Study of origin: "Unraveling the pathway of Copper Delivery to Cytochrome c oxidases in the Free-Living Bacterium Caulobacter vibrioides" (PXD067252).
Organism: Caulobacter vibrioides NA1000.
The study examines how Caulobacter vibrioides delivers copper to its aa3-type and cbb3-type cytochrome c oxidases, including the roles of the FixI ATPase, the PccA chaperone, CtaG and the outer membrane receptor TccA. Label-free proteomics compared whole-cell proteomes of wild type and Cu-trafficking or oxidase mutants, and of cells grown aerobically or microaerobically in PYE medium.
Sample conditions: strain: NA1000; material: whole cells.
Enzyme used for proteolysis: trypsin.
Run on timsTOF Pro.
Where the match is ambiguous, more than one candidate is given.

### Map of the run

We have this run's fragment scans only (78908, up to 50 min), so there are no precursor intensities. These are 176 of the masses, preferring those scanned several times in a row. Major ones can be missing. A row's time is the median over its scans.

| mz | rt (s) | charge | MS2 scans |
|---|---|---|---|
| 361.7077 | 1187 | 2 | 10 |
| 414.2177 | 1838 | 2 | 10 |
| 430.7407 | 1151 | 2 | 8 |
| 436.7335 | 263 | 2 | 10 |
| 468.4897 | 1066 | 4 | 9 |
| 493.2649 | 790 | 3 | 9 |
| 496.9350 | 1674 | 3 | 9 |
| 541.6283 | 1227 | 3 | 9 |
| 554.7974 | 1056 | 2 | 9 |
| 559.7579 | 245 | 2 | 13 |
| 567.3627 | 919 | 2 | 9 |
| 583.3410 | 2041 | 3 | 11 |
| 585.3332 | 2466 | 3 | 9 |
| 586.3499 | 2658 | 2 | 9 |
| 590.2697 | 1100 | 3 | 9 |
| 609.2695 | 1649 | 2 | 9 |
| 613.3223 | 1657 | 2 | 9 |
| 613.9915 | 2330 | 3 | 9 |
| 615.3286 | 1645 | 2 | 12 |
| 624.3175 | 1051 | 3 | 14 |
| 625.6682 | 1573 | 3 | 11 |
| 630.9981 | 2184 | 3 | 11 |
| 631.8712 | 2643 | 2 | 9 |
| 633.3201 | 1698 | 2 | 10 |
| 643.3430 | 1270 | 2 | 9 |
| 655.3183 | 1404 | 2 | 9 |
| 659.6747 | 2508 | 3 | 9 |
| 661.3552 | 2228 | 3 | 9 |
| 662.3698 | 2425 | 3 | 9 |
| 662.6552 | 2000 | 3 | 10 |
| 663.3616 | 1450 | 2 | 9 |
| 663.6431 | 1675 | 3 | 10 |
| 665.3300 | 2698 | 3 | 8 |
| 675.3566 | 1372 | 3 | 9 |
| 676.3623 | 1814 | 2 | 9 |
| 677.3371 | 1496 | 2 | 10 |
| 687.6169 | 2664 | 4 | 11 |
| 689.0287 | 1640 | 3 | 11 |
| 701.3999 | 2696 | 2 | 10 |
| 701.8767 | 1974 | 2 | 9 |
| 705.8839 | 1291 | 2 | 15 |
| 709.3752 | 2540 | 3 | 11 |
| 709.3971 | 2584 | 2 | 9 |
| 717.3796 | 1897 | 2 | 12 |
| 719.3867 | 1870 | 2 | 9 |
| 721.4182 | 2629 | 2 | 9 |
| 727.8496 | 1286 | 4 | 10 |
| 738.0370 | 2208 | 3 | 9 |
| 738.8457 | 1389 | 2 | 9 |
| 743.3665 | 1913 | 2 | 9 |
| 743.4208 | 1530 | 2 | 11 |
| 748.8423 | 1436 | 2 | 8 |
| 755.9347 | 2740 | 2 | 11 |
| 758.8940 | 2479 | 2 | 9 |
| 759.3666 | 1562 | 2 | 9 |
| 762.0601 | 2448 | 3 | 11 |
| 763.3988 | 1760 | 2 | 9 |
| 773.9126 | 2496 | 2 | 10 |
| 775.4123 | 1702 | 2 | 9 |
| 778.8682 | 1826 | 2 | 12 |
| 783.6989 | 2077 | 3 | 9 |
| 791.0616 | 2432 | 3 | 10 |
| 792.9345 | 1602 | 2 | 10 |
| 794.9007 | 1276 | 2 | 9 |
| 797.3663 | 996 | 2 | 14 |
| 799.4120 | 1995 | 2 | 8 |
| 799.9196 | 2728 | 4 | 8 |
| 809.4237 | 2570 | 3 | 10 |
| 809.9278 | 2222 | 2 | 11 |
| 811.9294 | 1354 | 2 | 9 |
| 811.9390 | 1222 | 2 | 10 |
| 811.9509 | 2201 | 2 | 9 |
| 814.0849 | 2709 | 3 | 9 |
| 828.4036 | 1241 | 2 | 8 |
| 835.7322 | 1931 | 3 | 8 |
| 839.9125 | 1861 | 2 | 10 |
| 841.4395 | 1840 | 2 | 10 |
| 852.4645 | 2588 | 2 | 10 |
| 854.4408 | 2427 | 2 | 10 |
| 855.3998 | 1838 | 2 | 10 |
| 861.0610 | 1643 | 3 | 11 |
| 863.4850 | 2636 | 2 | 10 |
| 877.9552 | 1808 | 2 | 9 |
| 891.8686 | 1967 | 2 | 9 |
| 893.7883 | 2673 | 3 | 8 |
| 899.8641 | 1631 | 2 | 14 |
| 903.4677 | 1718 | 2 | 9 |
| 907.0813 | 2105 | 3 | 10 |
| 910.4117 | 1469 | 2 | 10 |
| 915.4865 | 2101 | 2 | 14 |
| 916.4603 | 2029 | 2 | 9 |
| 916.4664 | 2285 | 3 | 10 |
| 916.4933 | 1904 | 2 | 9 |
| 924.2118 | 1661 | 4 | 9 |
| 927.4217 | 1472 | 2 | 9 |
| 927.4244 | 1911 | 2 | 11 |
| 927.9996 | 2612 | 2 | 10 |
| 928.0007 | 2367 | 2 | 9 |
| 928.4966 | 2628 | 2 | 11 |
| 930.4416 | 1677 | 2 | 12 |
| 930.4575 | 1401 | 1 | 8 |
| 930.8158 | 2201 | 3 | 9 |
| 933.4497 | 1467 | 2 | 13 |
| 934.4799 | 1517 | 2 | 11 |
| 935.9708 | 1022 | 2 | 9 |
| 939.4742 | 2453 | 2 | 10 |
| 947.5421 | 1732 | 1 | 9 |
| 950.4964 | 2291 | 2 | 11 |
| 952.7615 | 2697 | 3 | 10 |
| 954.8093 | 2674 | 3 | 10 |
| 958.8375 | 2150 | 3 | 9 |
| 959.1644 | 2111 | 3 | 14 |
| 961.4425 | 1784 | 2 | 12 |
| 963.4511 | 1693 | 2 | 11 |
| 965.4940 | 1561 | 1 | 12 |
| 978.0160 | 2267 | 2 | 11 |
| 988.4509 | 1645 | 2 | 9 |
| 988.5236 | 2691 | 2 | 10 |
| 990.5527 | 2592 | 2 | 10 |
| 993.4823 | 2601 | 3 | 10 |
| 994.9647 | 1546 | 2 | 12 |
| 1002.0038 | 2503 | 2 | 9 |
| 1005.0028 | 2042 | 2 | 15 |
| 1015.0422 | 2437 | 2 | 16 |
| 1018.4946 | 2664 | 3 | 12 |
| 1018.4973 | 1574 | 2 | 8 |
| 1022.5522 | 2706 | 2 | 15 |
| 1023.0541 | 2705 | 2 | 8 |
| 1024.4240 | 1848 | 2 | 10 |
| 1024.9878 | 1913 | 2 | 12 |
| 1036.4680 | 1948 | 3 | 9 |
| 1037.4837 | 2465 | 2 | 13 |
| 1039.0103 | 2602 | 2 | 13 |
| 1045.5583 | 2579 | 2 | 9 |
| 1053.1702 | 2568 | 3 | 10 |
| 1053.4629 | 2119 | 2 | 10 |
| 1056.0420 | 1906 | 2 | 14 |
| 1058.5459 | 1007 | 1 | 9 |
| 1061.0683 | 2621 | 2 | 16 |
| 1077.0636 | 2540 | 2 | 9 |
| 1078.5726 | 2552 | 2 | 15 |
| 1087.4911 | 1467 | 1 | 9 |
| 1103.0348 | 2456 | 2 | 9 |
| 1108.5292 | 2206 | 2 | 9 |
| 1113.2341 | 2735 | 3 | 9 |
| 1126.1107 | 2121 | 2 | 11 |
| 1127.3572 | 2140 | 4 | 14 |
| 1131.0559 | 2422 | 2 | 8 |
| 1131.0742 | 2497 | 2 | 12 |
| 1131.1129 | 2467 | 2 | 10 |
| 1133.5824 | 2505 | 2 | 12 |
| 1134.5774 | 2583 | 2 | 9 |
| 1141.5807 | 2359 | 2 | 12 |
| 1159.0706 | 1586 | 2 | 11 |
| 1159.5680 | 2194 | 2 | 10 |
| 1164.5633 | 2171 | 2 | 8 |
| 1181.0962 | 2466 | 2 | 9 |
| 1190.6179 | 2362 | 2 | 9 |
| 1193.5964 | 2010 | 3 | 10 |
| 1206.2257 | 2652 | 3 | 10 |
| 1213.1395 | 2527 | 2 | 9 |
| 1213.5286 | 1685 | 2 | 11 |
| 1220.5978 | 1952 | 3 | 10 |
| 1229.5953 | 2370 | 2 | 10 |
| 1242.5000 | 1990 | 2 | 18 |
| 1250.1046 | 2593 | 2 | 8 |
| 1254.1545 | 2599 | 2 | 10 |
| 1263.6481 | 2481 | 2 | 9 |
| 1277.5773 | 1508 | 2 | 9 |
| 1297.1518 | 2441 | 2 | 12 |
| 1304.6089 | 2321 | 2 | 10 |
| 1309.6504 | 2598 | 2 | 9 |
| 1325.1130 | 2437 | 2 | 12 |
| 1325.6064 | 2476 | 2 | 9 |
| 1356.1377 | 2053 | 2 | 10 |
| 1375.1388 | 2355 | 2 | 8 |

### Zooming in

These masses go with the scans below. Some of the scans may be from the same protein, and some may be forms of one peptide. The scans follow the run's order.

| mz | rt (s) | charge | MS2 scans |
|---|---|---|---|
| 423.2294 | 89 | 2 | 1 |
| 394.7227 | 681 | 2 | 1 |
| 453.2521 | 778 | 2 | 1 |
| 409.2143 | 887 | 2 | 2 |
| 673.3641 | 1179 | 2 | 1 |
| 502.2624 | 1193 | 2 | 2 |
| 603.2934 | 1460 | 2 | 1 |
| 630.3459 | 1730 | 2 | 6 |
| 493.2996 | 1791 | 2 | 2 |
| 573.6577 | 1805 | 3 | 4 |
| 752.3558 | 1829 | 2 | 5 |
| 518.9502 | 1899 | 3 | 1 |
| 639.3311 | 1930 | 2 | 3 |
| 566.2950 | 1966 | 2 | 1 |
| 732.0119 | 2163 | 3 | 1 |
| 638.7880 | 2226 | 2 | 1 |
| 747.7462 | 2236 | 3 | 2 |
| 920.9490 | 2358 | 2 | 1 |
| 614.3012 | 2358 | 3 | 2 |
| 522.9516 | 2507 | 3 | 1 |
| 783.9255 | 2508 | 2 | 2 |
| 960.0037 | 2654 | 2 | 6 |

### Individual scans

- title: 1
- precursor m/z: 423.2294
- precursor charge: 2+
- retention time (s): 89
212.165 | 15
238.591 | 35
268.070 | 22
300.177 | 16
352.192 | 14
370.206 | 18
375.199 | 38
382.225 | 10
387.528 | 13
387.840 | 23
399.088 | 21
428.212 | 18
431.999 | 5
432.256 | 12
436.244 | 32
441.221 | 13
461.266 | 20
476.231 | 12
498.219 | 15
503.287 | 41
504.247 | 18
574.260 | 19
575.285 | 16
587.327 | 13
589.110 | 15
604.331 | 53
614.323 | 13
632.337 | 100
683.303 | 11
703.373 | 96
Peak annotations:
- 352.192: y6++
- 432.256: y3+
- 614.323: y5-H2O+
- 632.337: y5+
- 703.373: y6+
Suggested sequence: AAAEAERK
Confidence in the match: 0.99
From: site-specific DNA-methyltransferase (adenine-specific) (CCNA_00869, A0A0H3C6H9)

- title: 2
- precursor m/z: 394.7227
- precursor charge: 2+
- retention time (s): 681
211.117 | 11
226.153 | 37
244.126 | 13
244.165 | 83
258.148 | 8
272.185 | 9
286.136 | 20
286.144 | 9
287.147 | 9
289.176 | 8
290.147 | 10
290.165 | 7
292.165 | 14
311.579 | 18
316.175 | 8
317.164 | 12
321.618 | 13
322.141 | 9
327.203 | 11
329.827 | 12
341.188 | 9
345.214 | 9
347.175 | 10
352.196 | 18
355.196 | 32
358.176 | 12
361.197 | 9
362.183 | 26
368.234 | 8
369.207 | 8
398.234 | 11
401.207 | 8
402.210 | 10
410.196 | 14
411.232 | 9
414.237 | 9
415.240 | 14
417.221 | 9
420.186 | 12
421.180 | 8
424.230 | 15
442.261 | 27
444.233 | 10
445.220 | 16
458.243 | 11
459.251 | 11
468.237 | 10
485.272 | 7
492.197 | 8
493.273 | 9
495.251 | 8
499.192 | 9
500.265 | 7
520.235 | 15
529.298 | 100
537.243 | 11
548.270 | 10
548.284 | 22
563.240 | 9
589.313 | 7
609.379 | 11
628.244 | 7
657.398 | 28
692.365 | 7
Peak annotations:
- 244.165: y2+
- 327.203: y3-H2O+
- 345.214: y3+
- 347.175: b3+
- 414.237: int KSPT
- 442.261: y4+
- 444.233: b4+
- 529.298: y5+
- 657.398: y6+
Suggested sequence: MKSPTPK
Confidence in the match: 0.99
From: Bifunctional protein GlmU (glmU, B8GYT1)

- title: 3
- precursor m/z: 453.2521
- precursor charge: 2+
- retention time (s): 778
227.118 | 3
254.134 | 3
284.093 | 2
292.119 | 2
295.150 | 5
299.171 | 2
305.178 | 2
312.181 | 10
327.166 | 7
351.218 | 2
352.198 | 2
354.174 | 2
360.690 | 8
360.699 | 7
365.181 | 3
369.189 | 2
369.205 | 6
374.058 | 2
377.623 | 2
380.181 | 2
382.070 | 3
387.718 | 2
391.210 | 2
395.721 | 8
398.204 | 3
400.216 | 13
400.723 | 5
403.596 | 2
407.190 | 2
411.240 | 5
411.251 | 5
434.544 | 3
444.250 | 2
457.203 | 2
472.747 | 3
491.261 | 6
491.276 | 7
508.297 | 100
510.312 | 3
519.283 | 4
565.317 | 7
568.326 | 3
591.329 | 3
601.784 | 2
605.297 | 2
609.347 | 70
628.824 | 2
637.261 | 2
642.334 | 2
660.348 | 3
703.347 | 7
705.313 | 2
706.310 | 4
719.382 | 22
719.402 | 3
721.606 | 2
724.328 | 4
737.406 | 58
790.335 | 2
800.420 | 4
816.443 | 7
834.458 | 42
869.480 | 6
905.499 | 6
Peak annotations:
- 295.150: y2-NH3+
- 305.178: y5++
- 312.181: y2+
- 327.166: int PQT
- 360.690: y6-NH3++
- 369.205: y6++
- 398.204: b4+
- 411.251: y3+
- 444.250: prec-H2O++
- 491.276: y4-NH3+
- 508.297: y4+
- 609.347: y5+
- 660.348: int PQTPVH
- 719.402: y6-H2O+
- 737.406: y6+
- 816.443: y7-H2O+
- 834.458: y7+
- 905.499: prec+
Suggested sequence: APQTPVHR
Confidence in the match: 0.99
From: Prolyl 4-hydroxylase, alpha subunit (CCNA_02912, A0A0H3CBT9)

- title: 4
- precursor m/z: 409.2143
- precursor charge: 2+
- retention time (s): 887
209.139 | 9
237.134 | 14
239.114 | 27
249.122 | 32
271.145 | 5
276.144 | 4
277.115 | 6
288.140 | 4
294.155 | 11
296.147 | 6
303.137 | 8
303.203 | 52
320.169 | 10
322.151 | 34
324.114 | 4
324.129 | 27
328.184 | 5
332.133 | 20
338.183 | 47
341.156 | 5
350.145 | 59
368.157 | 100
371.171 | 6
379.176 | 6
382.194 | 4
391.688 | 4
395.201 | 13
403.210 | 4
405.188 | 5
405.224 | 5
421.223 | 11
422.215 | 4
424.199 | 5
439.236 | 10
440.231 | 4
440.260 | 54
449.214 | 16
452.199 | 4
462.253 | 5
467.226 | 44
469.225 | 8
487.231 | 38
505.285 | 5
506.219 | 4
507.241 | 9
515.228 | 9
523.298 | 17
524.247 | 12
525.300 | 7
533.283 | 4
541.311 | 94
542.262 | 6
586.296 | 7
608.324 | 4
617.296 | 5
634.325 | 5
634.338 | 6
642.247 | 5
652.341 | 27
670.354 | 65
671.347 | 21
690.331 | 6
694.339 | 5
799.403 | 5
Peak annotations:
- 249.122: a2+
- 277.115: b2+
- 294.155: int HVG
- 303.203: y3+
- 338.183: int THV
- 350.145: int ETH-H2O
- 368.157: int ETH
- 395.201: int THVG
- 440.260: y4+
- 467.226: int ETHV
- 487.231: a4+
- 515.228: b4+
- 523.298: y5-H2O+
- 541.311: y5+
- 652.341: y6-H2O+
- 670.354: y6+
Suggested sequence: FETHVGK
Confidence in the match: 0.98
From: Bifunctional protein GlmU (glmU, B8GYT1)

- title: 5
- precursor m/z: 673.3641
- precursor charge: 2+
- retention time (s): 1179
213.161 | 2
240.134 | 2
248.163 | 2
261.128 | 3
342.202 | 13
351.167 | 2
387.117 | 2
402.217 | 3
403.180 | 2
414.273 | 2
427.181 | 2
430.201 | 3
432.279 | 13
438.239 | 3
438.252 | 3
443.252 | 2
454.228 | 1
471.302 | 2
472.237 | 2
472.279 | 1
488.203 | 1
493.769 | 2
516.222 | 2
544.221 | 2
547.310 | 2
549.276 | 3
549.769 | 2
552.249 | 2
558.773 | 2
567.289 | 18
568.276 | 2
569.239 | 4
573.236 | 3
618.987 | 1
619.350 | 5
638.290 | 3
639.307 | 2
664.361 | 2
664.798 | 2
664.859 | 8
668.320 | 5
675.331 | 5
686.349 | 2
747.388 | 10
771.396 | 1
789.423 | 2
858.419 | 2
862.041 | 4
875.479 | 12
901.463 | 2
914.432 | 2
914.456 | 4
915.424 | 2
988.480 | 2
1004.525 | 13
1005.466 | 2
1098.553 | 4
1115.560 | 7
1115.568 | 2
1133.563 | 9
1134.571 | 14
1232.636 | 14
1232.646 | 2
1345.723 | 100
Peak annotations:
- 213.161: b2+
- 248.163: y2+
- 342.202: b3+
- 414.273: y4-H2O+
- 432.279: y4+
- 438.239: y8++
- 493.769: y9-H2O++
- 547.310: y5+
- 558.773: y10-NH3++
- 567.289: y10++
- 664.361: prec-H2O++
- 664.859: prec-NH3++
- 747.388: y7+
- 875.479: y8+
- 914.456: b8+
- 1004.525: y9+
- 1098.553: b10+
- 1115.560: y10-H2O+
- 1133.563: y10+
- 1232.636: y11+
- 1345.723: prec+
Suggested sequence: IVEEKEADLATK
Confidence in the match: 0.99
From: Bifunctional protein GlmU (glmU, B8GYT1)

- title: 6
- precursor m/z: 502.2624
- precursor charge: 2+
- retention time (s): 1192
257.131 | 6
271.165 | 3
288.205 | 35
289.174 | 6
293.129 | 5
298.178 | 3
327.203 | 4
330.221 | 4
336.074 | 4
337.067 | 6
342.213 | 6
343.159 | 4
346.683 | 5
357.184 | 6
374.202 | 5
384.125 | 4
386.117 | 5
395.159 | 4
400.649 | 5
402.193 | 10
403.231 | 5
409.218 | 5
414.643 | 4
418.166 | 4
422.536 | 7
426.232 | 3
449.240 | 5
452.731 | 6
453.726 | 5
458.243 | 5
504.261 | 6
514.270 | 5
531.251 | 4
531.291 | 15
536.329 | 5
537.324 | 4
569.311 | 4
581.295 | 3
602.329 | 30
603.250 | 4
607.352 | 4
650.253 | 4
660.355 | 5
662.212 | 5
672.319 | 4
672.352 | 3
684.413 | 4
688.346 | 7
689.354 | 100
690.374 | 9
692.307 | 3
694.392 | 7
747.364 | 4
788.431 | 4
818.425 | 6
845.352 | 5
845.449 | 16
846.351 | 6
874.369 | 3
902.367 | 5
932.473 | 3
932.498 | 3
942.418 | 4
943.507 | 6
Peak annotations:
- 288.205: y2+
- 374.202: a5+
- 402.193: b5+
- 403.231: y3+
- 514.270: y4-NH3+
- 531.291: y4+
- 602.329: y5+
- 672.319: y6-NH3+
- 689.354: y6+
- 788.431: y7+
- 845.449: y8+
- 932.473: y9+
Suggested sequence: ASGVSAQDLR
Confidence in the match: 0.99
From: tRNA synthetase class I, catalytic domain protein (CCNA_02288, A0A0H3CAA8)

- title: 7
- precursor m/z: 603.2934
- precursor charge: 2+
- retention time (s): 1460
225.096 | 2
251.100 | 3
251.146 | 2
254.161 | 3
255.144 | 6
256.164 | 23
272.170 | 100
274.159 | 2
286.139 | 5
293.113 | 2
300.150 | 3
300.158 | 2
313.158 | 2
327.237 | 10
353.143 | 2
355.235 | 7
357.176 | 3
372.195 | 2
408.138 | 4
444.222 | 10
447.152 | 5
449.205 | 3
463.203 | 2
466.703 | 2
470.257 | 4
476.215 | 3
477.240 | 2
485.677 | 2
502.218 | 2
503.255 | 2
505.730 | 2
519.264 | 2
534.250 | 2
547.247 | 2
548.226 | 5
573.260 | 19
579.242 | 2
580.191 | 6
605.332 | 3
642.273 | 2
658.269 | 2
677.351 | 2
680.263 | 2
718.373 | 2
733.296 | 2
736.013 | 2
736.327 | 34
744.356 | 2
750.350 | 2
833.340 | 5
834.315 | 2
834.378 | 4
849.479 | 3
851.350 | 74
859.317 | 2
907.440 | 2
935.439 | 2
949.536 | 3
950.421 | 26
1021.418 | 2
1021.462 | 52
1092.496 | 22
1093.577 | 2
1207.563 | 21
Peak annotations:
- 254.161: y2-H2O+
- 255.144: y2-NH3+
- 256.164: b3+
- 272.170: y2+
- 286.139: int AVD
- 293.113: int YE
- 327.237: a4+
- 355.235: b4+
- 357.176: int AAVD
- 408.138: int DYE
- 444.222: y4+
- 449.205: int AVDY
- 466.703: y8-H2O++
- 470.257: b5+
- 502.218: y9-H2O++
- 573.260: y5+
- 736.327: y6+
- 744.356: b7-H2O+
- 833.340: y7-H2O+
- 834.315: y7-NH3+
- 851.350: y7+
- 950.421: y8+
- 1021.462: y9+
- 1092.496: y10+
Suggested sequence: IAAVDYEGDPR
Confidence in the match: 0.99
From: site-specific DNA-methyltransferase (adenine-specific) (CCNA_00869, A0A0H3C6H9)

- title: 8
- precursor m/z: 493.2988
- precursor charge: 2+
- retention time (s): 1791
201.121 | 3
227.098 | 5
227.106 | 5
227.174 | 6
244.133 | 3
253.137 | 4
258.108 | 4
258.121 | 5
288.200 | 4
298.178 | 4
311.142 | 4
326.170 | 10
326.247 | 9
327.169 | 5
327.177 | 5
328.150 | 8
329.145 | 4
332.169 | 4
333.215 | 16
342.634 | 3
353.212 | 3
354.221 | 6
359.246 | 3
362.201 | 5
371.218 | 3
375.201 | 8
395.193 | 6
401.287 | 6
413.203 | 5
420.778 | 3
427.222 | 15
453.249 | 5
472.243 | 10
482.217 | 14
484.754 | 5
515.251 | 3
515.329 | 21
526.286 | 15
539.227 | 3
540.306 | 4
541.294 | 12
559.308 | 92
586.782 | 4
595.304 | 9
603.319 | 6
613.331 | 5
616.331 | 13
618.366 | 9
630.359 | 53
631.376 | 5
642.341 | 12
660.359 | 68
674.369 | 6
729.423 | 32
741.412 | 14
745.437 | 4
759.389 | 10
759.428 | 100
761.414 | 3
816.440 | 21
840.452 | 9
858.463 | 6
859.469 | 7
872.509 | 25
Peak annotations:
- 227.106: int PE
- 227.174: b2+
- 298.178: int VTP
- 326.170: int PEV
- 326.247: b3+
- 328.150: int TPE
- 333.215: y3+
- 413.203: int PEVS
- 427.222: int VTPE
- 541.294: y5-H2O+
- 559.308: y5+
- 642.341: y6-H2O+
- 660.359: y6+
- 741.412: y7-H2O+
- 759.428: y7+
- 872.509: y8+
Suggested sequence: LLVTPEVSK
Confidence in the match: 0.99
From: site-specific DNA-methyltransferase (adenine-specific) (CCNA_00869, A0A0H3C6H9)

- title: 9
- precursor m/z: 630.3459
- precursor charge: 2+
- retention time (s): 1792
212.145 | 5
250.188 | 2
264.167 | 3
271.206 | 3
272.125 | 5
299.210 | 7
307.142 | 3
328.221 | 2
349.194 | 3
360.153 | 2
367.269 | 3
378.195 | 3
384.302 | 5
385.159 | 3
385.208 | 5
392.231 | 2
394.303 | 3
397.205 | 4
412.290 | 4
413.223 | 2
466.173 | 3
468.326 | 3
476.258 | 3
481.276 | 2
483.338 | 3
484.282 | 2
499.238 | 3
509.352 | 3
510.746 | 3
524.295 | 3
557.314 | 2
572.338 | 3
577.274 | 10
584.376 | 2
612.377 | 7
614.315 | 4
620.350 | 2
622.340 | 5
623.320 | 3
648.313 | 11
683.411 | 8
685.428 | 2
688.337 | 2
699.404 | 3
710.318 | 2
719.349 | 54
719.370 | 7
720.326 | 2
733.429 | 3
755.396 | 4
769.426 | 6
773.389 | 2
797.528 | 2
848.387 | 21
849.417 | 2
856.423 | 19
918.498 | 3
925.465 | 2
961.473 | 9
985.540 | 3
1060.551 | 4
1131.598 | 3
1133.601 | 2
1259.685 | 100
Peak annotations:
- 272.125: int EAA
- 299.210: b3+
- 385.208: int LEAA
- 412.290: b4+
- 577.274: y5+
- 584.376: a6+
- 612.377: b6+
- 648.313: y6+
- 683.411: b7+
- 719.349: y7+
- 848.387: y8+
- 961.473: y9+
- 1060.551: y10+
- 1131.598: y11+
- 1259.685: prec+
Suggested sequence: KAVLEAAAEAMR
Confidence in the match: 0.99
From: site-specific DNA-methyltransferase (adenine-specific) (CCNA_00869, A0A0H3C6H9)

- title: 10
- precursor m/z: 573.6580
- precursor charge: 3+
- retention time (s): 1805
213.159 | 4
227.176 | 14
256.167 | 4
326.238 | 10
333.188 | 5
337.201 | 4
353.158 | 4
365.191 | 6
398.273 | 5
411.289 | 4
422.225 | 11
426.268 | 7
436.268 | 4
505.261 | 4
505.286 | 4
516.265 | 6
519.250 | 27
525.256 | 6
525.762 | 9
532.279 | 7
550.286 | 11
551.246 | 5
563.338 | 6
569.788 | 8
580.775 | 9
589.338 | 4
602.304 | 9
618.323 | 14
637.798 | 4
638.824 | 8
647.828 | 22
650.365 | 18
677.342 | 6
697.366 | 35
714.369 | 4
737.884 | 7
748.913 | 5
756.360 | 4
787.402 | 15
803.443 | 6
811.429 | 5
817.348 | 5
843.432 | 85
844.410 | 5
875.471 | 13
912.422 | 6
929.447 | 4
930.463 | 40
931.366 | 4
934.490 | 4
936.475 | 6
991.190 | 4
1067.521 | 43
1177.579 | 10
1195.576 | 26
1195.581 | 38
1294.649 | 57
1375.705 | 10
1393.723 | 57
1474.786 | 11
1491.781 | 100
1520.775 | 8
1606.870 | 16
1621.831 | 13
Peak annotations:
- 213.159: int IV
- 227.176: b2+
- 256.167: int VVG
- 326.238: b3+
- 333.188: y3+
- 353.158: int GAHS
- 365.191: int VGAH
- 422.225: y8++
- 519.250: y5+
- 525.256: y10-H2O++
- 569.788: y11++
- 618.323: y6+
- 638.824: y13-H2O++
- 647.828: y13++
- 697.366: y14++
- 737.884: y15-H2O++
- 803.443: y16++
- 843.432: y8+
- 930.463: y9+
- 1067.521: y10+
- 1177.579: y12-H2O+
- 1195.581: y12+
- 1294.649: y13+
- 1375.705: y14-H2O+
- 1393.723: y14+
- 1474.786: y15-H2O+
Suggested sequence: IIVVVGAHSPQVGESAR
Confidence in the match: 0.99
From: Bifunctional protein GlmU (glmU, B8GYT1)

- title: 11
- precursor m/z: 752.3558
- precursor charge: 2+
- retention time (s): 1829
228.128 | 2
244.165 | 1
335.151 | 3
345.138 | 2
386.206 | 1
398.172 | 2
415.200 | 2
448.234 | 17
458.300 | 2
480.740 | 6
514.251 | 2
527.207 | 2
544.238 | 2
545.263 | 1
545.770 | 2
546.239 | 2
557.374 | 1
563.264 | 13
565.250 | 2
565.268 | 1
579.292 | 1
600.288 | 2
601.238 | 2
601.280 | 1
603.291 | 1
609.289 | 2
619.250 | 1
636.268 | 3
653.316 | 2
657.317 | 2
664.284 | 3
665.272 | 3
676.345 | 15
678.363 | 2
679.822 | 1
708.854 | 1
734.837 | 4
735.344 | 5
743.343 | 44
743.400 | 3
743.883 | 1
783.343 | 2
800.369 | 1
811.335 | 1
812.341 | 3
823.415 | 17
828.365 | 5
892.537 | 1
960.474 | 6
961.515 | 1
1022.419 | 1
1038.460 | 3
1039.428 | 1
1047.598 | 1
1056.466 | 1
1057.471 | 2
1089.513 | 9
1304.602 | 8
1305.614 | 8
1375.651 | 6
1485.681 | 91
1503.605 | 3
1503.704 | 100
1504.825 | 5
Peak annotations:
- 335.151: y2+
- 398.172: b4-NH3+
- 415.200: b4+
- 448.234: y3+
- 480.740: y7++
- 527.207: b5-NH3+
- 544.238: b5+
- 545.263: y8++
- 546.239: y4-NH3+
- 563.264: y4+
- 600.288: y9-H2O++
- 609.289: y9++
- 676.345: y5+
- 679.822: y11-NH3++
- 743.343: prec-H2O++
- 800.369: a7+
- 811.335: b7-NH3+
- 823.415: y6+
- 828.365: b7+
- 960.474: y7+
- 1038.460: b9-H2O+
- 1056.466: b9+
- 1057.471: b9+ 13C
- 1089.513: y8+
- 1304.602: y10+
- 1305.614: y10+ 13C
- 1375.651: y11+
- 1503.704: prec+
Suggested sequence: QASQEHFLDLC[Carbamidomethyl]R
Confidence in the match: 0.99
From: site-specific DNA-methyltransferase (adenine-specific) (CCNA_00869, A0A0H3C6H9)

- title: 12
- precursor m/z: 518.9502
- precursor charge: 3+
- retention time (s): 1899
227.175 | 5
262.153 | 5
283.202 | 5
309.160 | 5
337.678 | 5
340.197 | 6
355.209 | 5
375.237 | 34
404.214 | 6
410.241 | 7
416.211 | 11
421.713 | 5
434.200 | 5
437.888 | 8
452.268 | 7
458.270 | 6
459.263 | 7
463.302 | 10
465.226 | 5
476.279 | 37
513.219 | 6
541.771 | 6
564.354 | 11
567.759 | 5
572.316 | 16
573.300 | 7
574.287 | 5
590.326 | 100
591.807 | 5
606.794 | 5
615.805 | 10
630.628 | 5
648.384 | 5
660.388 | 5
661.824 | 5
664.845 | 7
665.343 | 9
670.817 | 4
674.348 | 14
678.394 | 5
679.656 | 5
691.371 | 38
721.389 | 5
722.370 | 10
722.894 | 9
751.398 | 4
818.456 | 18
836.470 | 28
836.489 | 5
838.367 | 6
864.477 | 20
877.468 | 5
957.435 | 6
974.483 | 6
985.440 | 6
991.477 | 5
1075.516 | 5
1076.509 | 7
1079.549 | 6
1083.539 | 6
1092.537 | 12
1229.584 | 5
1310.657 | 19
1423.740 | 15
Peak annotations:
- 227.175: b2+
- 262.153: y2+
- 337.678: y6-NH3++
- 375.237: y3+
- 416.211: int NTIS
- 458.270: y4-H2O+
- 459.263: y4-NH3+
- 463.302: b4+
- 476.279: y4+
- 564.354: b5+
- 572.316: y5-H2O+
- 573.300: y5-NH3+
- 590.326: y5+
- 606.794: y10-NH3++
- 660.388: b6-H2O+
- 664.845: y11++
- 665.343: y11++ 13C
- 674.348: y6-NH3+
- 678.394: b6+
- 691.371: y6+
- 721.389: y12++
- 864.477: b7+
- 877.468: y7+
- 974.483: y8-NH3+
- 991.477: y8+
- 1075.516: y9-NH3+
- 1079.549: b9+
- 1092.537: y9+
- 1229.584: y10+
- 1310.657: y11-H2O+
- 1423.740: y12-H2O+
Suggested sequence: IIVHTNWTNTISR
Confidence in the match: 0.99
From: site-specific DNA-methyltransferase (adenine-specific) (CCNA_00869, A0A0H3C6H9)

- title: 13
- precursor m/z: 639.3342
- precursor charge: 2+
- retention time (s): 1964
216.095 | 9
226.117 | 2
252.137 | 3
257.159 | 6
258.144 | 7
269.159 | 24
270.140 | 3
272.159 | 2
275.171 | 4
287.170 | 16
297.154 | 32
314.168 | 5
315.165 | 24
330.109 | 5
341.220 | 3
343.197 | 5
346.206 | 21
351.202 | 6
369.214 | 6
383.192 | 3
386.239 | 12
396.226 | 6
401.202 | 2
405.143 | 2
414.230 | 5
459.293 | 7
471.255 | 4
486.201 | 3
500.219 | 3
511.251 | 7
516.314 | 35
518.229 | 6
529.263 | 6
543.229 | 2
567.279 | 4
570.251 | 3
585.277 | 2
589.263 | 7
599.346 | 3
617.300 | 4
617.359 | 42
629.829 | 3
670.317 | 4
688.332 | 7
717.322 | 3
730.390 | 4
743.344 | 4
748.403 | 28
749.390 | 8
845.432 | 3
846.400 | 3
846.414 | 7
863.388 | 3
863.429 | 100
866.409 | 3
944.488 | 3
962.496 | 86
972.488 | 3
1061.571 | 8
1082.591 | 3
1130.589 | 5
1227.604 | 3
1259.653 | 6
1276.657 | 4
Peak annotations: no assignments
Suggested sequence: unidentified
Part of the spectrum fits: AGSVVDMTGLAQK, charge 2, m/z 638.83; its peaks: y2+ 275.171, b4+ 315.165, y3+ 346.206, y4+ 459.293, y5+ 516.314, b6+ 529.263, y6+ 617.359, y7+ 748.403, y8+ 863.429, y9+ 962.496, y10+ 1061.571

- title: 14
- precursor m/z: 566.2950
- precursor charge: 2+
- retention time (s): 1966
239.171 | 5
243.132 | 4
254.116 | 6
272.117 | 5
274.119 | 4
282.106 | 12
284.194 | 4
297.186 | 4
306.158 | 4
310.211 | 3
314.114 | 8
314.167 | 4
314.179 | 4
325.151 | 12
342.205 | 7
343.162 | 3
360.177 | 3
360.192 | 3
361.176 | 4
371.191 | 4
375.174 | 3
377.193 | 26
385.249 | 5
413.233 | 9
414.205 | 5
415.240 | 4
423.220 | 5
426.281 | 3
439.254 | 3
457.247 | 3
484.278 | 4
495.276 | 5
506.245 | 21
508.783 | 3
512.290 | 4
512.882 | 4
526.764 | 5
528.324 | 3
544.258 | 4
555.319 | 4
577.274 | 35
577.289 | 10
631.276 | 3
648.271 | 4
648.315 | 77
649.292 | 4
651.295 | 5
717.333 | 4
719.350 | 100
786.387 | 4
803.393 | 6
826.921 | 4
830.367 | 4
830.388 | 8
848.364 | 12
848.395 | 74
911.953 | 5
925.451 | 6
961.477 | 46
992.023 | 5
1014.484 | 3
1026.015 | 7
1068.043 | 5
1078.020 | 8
Relative to scan 9, the neutral mass is about 128.10 Da lighter. Recurring here: that scan's y5+, y6+, y7+, y8+ and y9+. Moved by the same mass: that scan's b4+ to 284.194 (b3+ here), b6+ to 484.278 (b5+ here), b7+ to 555.319 (b6+ here).
Peak annotations:
- 243.132: int LE
- 284.194: b3+
- 306.158: y2+
- 343.162: int EAAA
- 360.177: y7++
- 377.193: y3+
- 413.233: b4+
- 484.278: b5+
- 506.245: y4+
- 555.319: b6+
- 577.274: y5+
- 631.276: y6-NH3+
- 648.315: y6+
- 719.350: y7+
- 830.388: y8-H2O+
- 848.395: y8+
- 961.477: y9+
Suggested sequence: AVLEAAAEAMR
Confidence in the match: 0.99
From: site-specific DNA-methyltransferase (adenine-specific) (CCNA_00869, A0A0H3C6H9)

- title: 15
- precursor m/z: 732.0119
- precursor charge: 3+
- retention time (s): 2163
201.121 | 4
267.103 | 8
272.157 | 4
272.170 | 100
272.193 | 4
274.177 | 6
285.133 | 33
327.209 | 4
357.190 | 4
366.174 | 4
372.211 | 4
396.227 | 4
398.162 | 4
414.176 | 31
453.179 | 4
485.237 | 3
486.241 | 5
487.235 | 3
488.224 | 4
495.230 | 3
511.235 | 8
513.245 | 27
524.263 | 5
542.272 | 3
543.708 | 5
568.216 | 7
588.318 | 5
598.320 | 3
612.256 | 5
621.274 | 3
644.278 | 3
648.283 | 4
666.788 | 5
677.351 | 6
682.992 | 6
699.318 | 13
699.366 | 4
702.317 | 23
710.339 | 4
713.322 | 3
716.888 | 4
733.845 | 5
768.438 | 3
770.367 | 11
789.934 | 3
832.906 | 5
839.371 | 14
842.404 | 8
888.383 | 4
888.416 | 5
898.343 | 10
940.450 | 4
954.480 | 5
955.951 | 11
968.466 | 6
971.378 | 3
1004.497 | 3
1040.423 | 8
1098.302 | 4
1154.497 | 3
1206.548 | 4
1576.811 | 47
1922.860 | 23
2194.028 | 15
Peak annotations:
- 272.170: y2+
- 285.133: b2+
- 357.190: int VWA
- 366.174: int HEV
- 414.176: b3+
- 495.230: b4-H2O+
- 513.245: b4+
- 612.256: y12-NH3++
- 682.992: y19+++
- 699.318: b5+
- 702.317: y7+
- 770.367: b6+
- 839.371: y8+
- 954.480: b8+
- 1922.860: b18+
- 2194.028: prec+
Suggested sequence: FHEVWALAAGSWHGSGNDPR
Confidence in the match: 0.90
From: site-specific DNA-methyltransferase (adenine-specific) (CCNA_00869, A0A0H3C6H9)

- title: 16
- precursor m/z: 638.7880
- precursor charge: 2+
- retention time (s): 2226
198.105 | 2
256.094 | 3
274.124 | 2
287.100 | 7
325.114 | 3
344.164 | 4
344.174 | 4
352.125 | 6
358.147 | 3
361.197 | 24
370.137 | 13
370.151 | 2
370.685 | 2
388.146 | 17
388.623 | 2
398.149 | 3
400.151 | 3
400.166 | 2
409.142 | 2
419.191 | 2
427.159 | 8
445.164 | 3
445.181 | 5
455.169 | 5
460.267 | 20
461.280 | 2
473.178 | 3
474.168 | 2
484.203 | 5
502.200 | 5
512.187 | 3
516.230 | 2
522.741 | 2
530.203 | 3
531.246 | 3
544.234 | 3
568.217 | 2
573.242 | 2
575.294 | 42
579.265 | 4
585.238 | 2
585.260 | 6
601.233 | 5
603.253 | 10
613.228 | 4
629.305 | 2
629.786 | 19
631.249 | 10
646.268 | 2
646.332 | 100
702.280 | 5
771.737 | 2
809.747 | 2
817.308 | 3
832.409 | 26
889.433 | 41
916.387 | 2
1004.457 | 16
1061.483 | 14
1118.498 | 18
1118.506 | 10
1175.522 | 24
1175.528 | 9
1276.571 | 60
Peak annotations:
- 287.100: int GGGD
- 344.174: y2-NH3+
- 361.197: y2+
- 370.137: b5-H2O+
- 388.146: b5+
- 427.159: b6-H2O+
- 445.164: b6+
- 460.267: y3+
- 531.246: y9++
- 575.294: y4+
- 579.265: y11-H2O++
- 603.253: a7+
- 613.228: b7-H2O+
- 629.305: y5-NH3+
- 629.786: prec-H2O++
- 631.249: b7+
- 646.332: y5+
- 702.280: b8+
- 817.308: b9+
- 832.409: y6+
- 889.433: y7+
- 916.387: b10+
- 1004.457: y8+
- 1061.483: y9+
- 1118.498: y10+
- 1175.522: y11+
- 1276.571: prec+
Suggested sequence: TGGGDGWADVWR
Confidence in the match: 0.99
From: site-specific DNA-methyltransferase (adenine-specific) (CCNA_00869, A0A0H3C6H9)

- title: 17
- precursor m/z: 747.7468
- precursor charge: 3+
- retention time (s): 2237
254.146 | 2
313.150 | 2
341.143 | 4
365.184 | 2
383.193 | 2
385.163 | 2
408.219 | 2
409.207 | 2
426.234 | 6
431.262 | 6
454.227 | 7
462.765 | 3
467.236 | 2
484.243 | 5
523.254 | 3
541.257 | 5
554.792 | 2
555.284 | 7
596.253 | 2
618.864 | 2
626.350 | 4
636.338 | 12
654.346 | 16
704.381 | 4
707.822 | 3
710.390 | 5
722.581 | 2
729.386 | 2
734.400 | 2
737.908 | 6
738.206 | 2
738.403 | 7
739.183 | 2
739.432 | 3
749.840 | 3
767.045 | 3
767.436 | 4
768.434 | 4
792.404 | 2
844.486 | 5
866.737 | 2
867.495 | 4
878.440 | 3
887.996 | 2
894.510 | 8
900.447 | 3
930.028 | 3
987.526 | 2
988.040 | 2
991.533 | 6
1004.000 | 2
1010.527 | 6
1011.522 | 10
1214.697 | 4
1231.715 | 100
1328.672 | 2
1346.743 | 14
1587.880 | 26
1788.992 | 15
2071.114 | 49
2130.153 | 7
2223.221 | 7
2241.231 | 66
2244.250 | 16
Peak annotations:
- 341.143: int QDP
- 365.184: b4-H2O+
- 383.193: b4+
- 426.234: a5+
- 454.227: b5+
- 462.765: y10++
- 484.243: int PDATV
- 555.284: b6+
- 626.350: a7+
- 636.338: b7-H2O+
- 654.346: b7+
- 729.386: y15-NH3++
- 737.908: y15++
- 738.403: y15++ 13C
- 739.432: a8+
- 767.436: b8+
- 867.495: y9+
- 894.510: y18++
- 930.028: y19++
- 987.526: y20++
- 1010.527: b10+
- 1214.697: y13-NH3+
- 1231.715: y13+
- 1346.743: y14+
- 1587.880: y16+
- 2071.114: y21+
- 2241.231: prec+
Suggested sequence: LGPDATVIQDPPLGTGHAVLAAK
Confidence in the match: 0.99
From: Bifunctional protein GlmU (glmU, B8GYT1)

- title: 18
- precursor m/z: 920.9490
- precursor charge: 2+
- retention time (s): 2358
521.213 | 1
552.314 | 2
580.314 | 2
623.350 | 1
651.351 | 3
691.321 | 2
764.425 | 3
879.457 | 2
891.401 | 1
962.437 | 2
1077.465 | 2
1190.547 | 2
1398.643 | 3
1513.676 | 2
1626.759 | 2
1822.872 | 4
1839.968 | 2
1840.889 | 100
Peak annotations:
- 521.213: y4+
- 552.314: a5+
- 580.314: b5+
- 623.350: a6+
- 651.351: b6+
- 691.321: y6+
- 764.425: b7+
- 879.457: b8+
- 891.401: y8+
- 962.437: y9+
- 1077.465: y10+
- 1190.547: y11+
- 1398.643: y13+
- 1513.676: y14+
- 1626.759: y15+
- 1840.889: prec+
Suggested sequence: TLLDHAIDAAEGLGC[Carbamidomethyl]ER
Confidence in the match: 0.99
From: Bifunctional protein GlmU (glmU, B8GYT1)

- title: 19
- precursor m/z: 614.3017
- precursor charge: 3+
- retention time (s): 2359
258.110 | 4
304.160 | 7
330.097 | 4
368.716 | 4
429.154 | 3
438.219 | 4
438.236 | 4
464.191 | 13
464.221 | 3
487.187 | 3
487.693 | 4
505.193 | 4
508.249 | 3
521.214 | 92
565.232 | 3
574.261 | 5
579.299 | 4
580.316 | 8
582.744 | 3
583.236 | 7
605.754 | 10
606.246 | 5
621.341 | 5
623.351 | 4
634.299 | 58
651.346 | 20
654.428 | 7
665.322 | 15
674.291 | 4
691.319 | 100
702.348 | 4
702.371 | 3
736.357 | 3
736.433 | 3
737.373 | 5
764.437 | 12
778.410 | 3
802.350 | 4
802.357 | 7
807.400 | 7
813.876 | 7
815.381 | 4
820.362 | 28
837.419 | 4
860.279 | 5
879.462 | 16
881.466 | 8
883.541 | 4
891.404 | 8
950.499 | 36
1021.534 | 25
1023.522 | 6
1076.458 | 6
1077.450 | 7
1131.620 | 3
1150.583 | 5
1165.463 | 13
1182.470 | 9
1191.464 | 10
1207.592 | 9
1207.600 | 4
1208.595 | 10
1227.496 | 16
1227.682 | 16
Same neutral mass as scan 18, in a different charge state and at about the same time. The peaks in common include scan 18's b5+, b6+, b7+, b8+, y4+, y6+, y8+ and y10+.
Peak annotations:
- 258.110: int DAA
- 304.160: y2+
- 464.191: y3+
- 521.214: y4+
- 580.316: b5+
- 623.351: a6+
- 634.299: y5+
- 651.346: b6+
- 674.291: y6-NH3+
- 691.319: y6+
- 736.433: a7+
- 764.437: b7+
- 802.350: y7-H2O+
- 813.876: y15++
- 820.362: y7+
- 879.462: b8+
- 891.404: y8+
- 950.499: b9+
- 1021.534: b10+
- 1077.450: y10+
- 1150.583: b11+
- 1207.592: b12+
- 1208.595: b12+ 13C
Suggested sequence: TLLDHAIDAAEGLGC[Carbamidomethyl]ER
Confidence in the match: 0.99
From: Bifunctional protein GlmU (glmU, B8GYT1)

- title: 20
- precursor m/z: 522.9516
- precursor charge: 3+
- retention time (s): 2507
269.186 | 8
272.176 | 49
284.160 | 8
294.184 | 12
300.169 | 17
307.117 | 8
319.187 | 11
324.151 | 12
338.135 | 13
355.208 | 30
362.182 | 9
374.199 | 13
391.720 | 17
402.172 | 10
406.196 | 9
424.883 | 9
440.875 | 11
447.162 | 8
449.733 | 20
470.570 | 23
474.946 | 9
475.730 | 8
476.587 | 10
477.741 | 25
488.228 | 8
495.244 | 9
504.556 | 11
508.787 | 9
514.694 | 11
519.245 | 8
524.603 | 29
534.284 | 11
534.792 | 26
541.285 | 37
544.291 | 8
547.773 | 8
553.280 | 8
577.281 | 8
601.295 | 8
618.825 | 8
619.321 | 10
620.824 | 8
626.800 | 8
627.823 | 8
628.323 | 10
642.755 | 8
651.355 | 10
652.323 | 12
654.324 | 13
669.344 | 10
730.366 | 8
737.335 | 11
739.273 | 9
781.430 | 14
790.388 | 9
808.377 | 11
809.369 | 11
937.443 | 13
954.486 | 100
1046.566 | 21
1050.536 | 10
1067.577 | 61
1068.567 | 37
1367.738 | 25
Peak annotations:
- 355.208: y3+
- 391.720: y6++
- 477.741: y8++
- 534.284: y9++
- 541.285: y4+
- 652.323: y5-NH3+
- 669.344: y5+
- 937.443: y8-NH3+
- 954.486: y8+
- 1050.536: y9-NH3+
- 1067.577: y9+
Suggested sequence: VTLWIGDLQWHAK
Confidence in the match: 0.99
From: site-specific DNA-methyltransferase (adenine-specific) (CCNA_00869, A0A0H3C6H9)

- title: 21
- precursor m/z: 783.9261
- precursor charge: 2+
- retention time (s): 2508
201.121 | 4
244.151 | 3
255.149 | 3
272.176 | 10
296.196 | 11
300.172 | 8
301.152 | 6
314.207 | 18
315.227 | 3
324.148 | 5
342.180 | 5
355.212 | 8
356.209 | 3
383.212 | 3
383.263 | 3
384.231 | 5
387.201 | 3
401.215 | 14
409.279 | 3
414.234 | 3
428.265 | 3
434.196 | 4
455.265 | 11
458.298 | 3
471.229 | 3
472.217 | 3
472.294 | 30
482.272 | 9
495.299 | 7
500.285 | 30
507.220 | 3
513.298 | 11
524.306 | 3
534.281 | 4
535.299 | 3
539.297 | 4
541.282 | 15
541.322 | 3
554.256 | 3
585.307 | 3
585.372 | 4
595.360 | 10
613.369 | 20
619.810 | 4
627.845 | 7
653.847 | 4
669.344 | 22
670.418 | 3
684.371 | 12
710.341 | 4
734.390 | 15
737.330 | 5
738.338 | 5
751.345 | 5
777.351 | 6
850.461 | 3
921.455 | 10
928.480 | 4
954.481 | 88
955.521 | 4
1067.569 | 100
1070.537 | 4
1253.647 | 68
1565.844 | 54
The same neutral mass as scan 20, in a different charge state and at about the same time. Shared peaks include that scan's y3+, y4+, y5+, y8+, y9+ and y9++.
Peak annotations:
- 201.121: b2+
- 272.176: int LW-CO
- 296.196: b3-H2O+
- 300.172: int LW
- 314.207: b3+
- 355.212: y3+
- 383.212: y6-NH3++
- 401.215: int TLW
- 472.217: int WIGD
- 472.294: a4+
- 482.272: b4-H2O+
- 500.285: b4+
- 534.281: y9++
- 541.282: y4+
- 585.372: a5+
- 595.360: b5-H2O+
- 613.369: b5+
- 669.344: y5+
- 734.390: y12++
- 954.481: y8+
- 1067.569: y9+
- 1253.647: y10+
Suggested sequence: VTLWIGDLQWHAK
Confidence in the match: 0.99
From: site-specific DNA-methyltransferase (adenine-specific) (CCNA_00869, A0A0H3C6H9)

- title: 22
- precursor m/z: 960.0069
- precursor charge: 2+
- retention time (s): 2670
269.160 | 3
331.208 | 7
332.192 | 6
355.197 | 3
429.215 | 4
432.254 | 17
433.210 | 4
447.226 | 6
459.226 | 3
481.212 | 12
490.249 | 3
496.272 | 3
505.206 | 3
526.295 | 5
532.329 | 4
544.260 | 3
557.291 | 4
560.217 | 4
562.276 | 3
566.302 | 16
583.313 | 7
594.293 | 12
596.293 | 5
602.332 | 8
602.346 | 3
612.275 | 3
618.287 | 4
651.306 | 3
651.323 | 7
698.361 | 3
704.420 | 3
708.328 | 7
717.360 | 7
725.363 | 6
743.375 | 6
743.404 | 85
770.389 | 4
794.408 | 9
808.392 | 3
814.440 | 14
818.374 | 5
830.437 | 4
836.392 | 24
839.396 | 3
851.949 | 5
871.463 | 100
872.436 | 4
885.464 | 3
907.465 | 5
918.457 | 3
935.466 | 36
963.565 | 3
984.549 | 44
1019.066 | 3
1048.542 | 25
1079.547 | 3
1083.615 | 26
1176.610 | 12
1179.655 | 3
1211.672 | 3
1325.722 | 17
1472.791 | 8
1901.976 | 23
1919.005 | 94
Peak annotations:
- 331.208: y3+
- 332.192: b3+
- 429.215: b4-H2O+
- 432.254: y4+
- 433.210: int LDFG
- 447.226: b4+
- 594.293: b5+
- 651.306: b6+
- 708.328: b7+
- 743.404: y7+
- 794.408: y16++
- 814.440: y8+
- 818.374: b8-H2O+
- 836.392: b8+
- 871.463: y9+
- 907.465: a9+
- 935.466: b9+
- 984.549: y10+
- 1048.542: b10+
- 1083.615: y11+
- 1176.610: b12+
- 1211.672: y12+
- 1325.722: y14+
- 1472.791: y15+
- 1919.005: prec+
Suggested sequence: AFLDFGGQVIGAPDVTGVR
Confidence in the match: 0.99
From: Prolyl 4-hydroxylase, alpha subunit (CCNA_02912, A0A0H3CBT9)

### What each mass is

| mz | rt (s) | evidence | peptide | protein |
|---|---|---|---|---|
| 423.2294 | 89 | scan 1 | AAAEAERK | site-specific DNA-methyltransferase (adenine-specific) (A0A0H3C6H9) |
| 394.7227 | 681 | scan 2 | MKSPTPK | glmU |
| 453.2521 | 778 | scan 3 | APQTPVHR | Prolyl 4-hydroxylase, alpha subunit (A0A0H3CBT9) |
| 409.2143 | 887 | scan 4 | FETHVGK | glmU |
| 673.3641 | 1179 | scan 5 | IVEEKEADLATK | glmU |
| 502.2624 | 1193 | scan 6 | ASGVSAQDLR | tRNA synthetase class I, catalytic domain protein (A0A0H3CAA8) |
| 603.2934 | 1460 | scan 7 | IAAVDYEGDPR | site-specific DNA-methyltransferase (adenine-specific) (A0A0H3C6H9) |
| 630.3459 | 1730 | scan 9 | KAVLEAAAEAMR | site-specific DNA-methyltransferase (adenine-specific) (A0A0H3C6H9) |
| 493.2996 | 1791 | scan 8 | LLVTPEVSK | site-specific DNA-methyltransferase (adenine-specific) (A0A0H3C6H9) |
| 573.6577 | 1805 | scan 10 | IIVVVGAHSPQVGESAR | glmU |
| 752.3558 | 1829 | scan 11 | QASQEHFLDLC[Carbamidomethyl]R | site-specific DNA-methyltransferase (adenine-specific) (A0A0H3C6H9) |
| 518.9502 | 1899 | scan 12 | IIVHTNWTNTISR | site-specific DNA-methyltransferase (adenine-specific) (A0A0H3C6H9) |
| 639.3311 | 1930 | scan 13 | not assigned | - |
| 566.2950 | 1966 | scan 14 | AVLEAAAEAMR | site-specific DNA-methyltransferase (adenine-specific) (A0A0H3C6H9) |
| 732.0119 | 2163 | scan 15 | FHEVWALAAGSWHGSGNDPR | site-specific DNA-methyltransferase (adenine-specific) (A0A0H3C6H9) |
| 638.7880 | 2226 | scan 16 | TGGGDGWADVWR | site-specific DNA-methyltransferase (adenine-specific) (A0A0H3C6H9) |
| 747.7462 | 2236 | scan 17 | LGPDATVIQDPPLGTGHAVLAAK | glmU |
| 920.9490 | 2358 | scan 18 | TLLDHAIDAAEGLGC[Carbamidomethyl]ER | glmU |
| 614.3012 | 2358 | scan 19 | TLLDHAIDAAEGLGC[Carbamidomethyl]ER | glmU |
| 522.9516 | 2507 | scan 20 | VTLWIGDLQWHAK | site-specific DNA-methyltransferase (adenine-specific) (A0A0H3C6H9) |
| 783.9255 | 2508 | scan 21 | VTLWIGDLQWHAK | site-specific DNA-methyltransferase (adenine-specific) (A0A0H3C6H9) |
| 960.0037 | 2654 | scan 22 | AFLDFGGQVIGAPDVTGVR | Prolyl 4-hydroxylase, alpha subunit (A0A0H3CBT9) |

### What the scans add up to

- Scans 1, 7, 8, 9, 11, 12, 14, 15, 16, 20 and 21: 10 peptides of site-specific DNA-methyltransferase (adenine-specific) (CCNA_00869, A0A0H3C6H9). These scans cover residues 19-30, 56-67, 110-122, 344-362, 470-482, 785-793, 828-847 and 867-877 of its 985 residues.
- Scans 2, 4, 5, 10, 17, 18 and 19: 6 peptides of Bifunctional protein GlmU (glmU, B8GYT1). These scans cover residues 25-31, 40-73, 76-98, 163-174 and 386-392 of its 462 residues.
- Scans 3 and 22: 2 peptides of Prolyl 4-hydroxylase, alpha subunit (CCNA_02912, A0A0H3CBT9). These scans cover residues 109-116 and 125-143 of its 243 residues.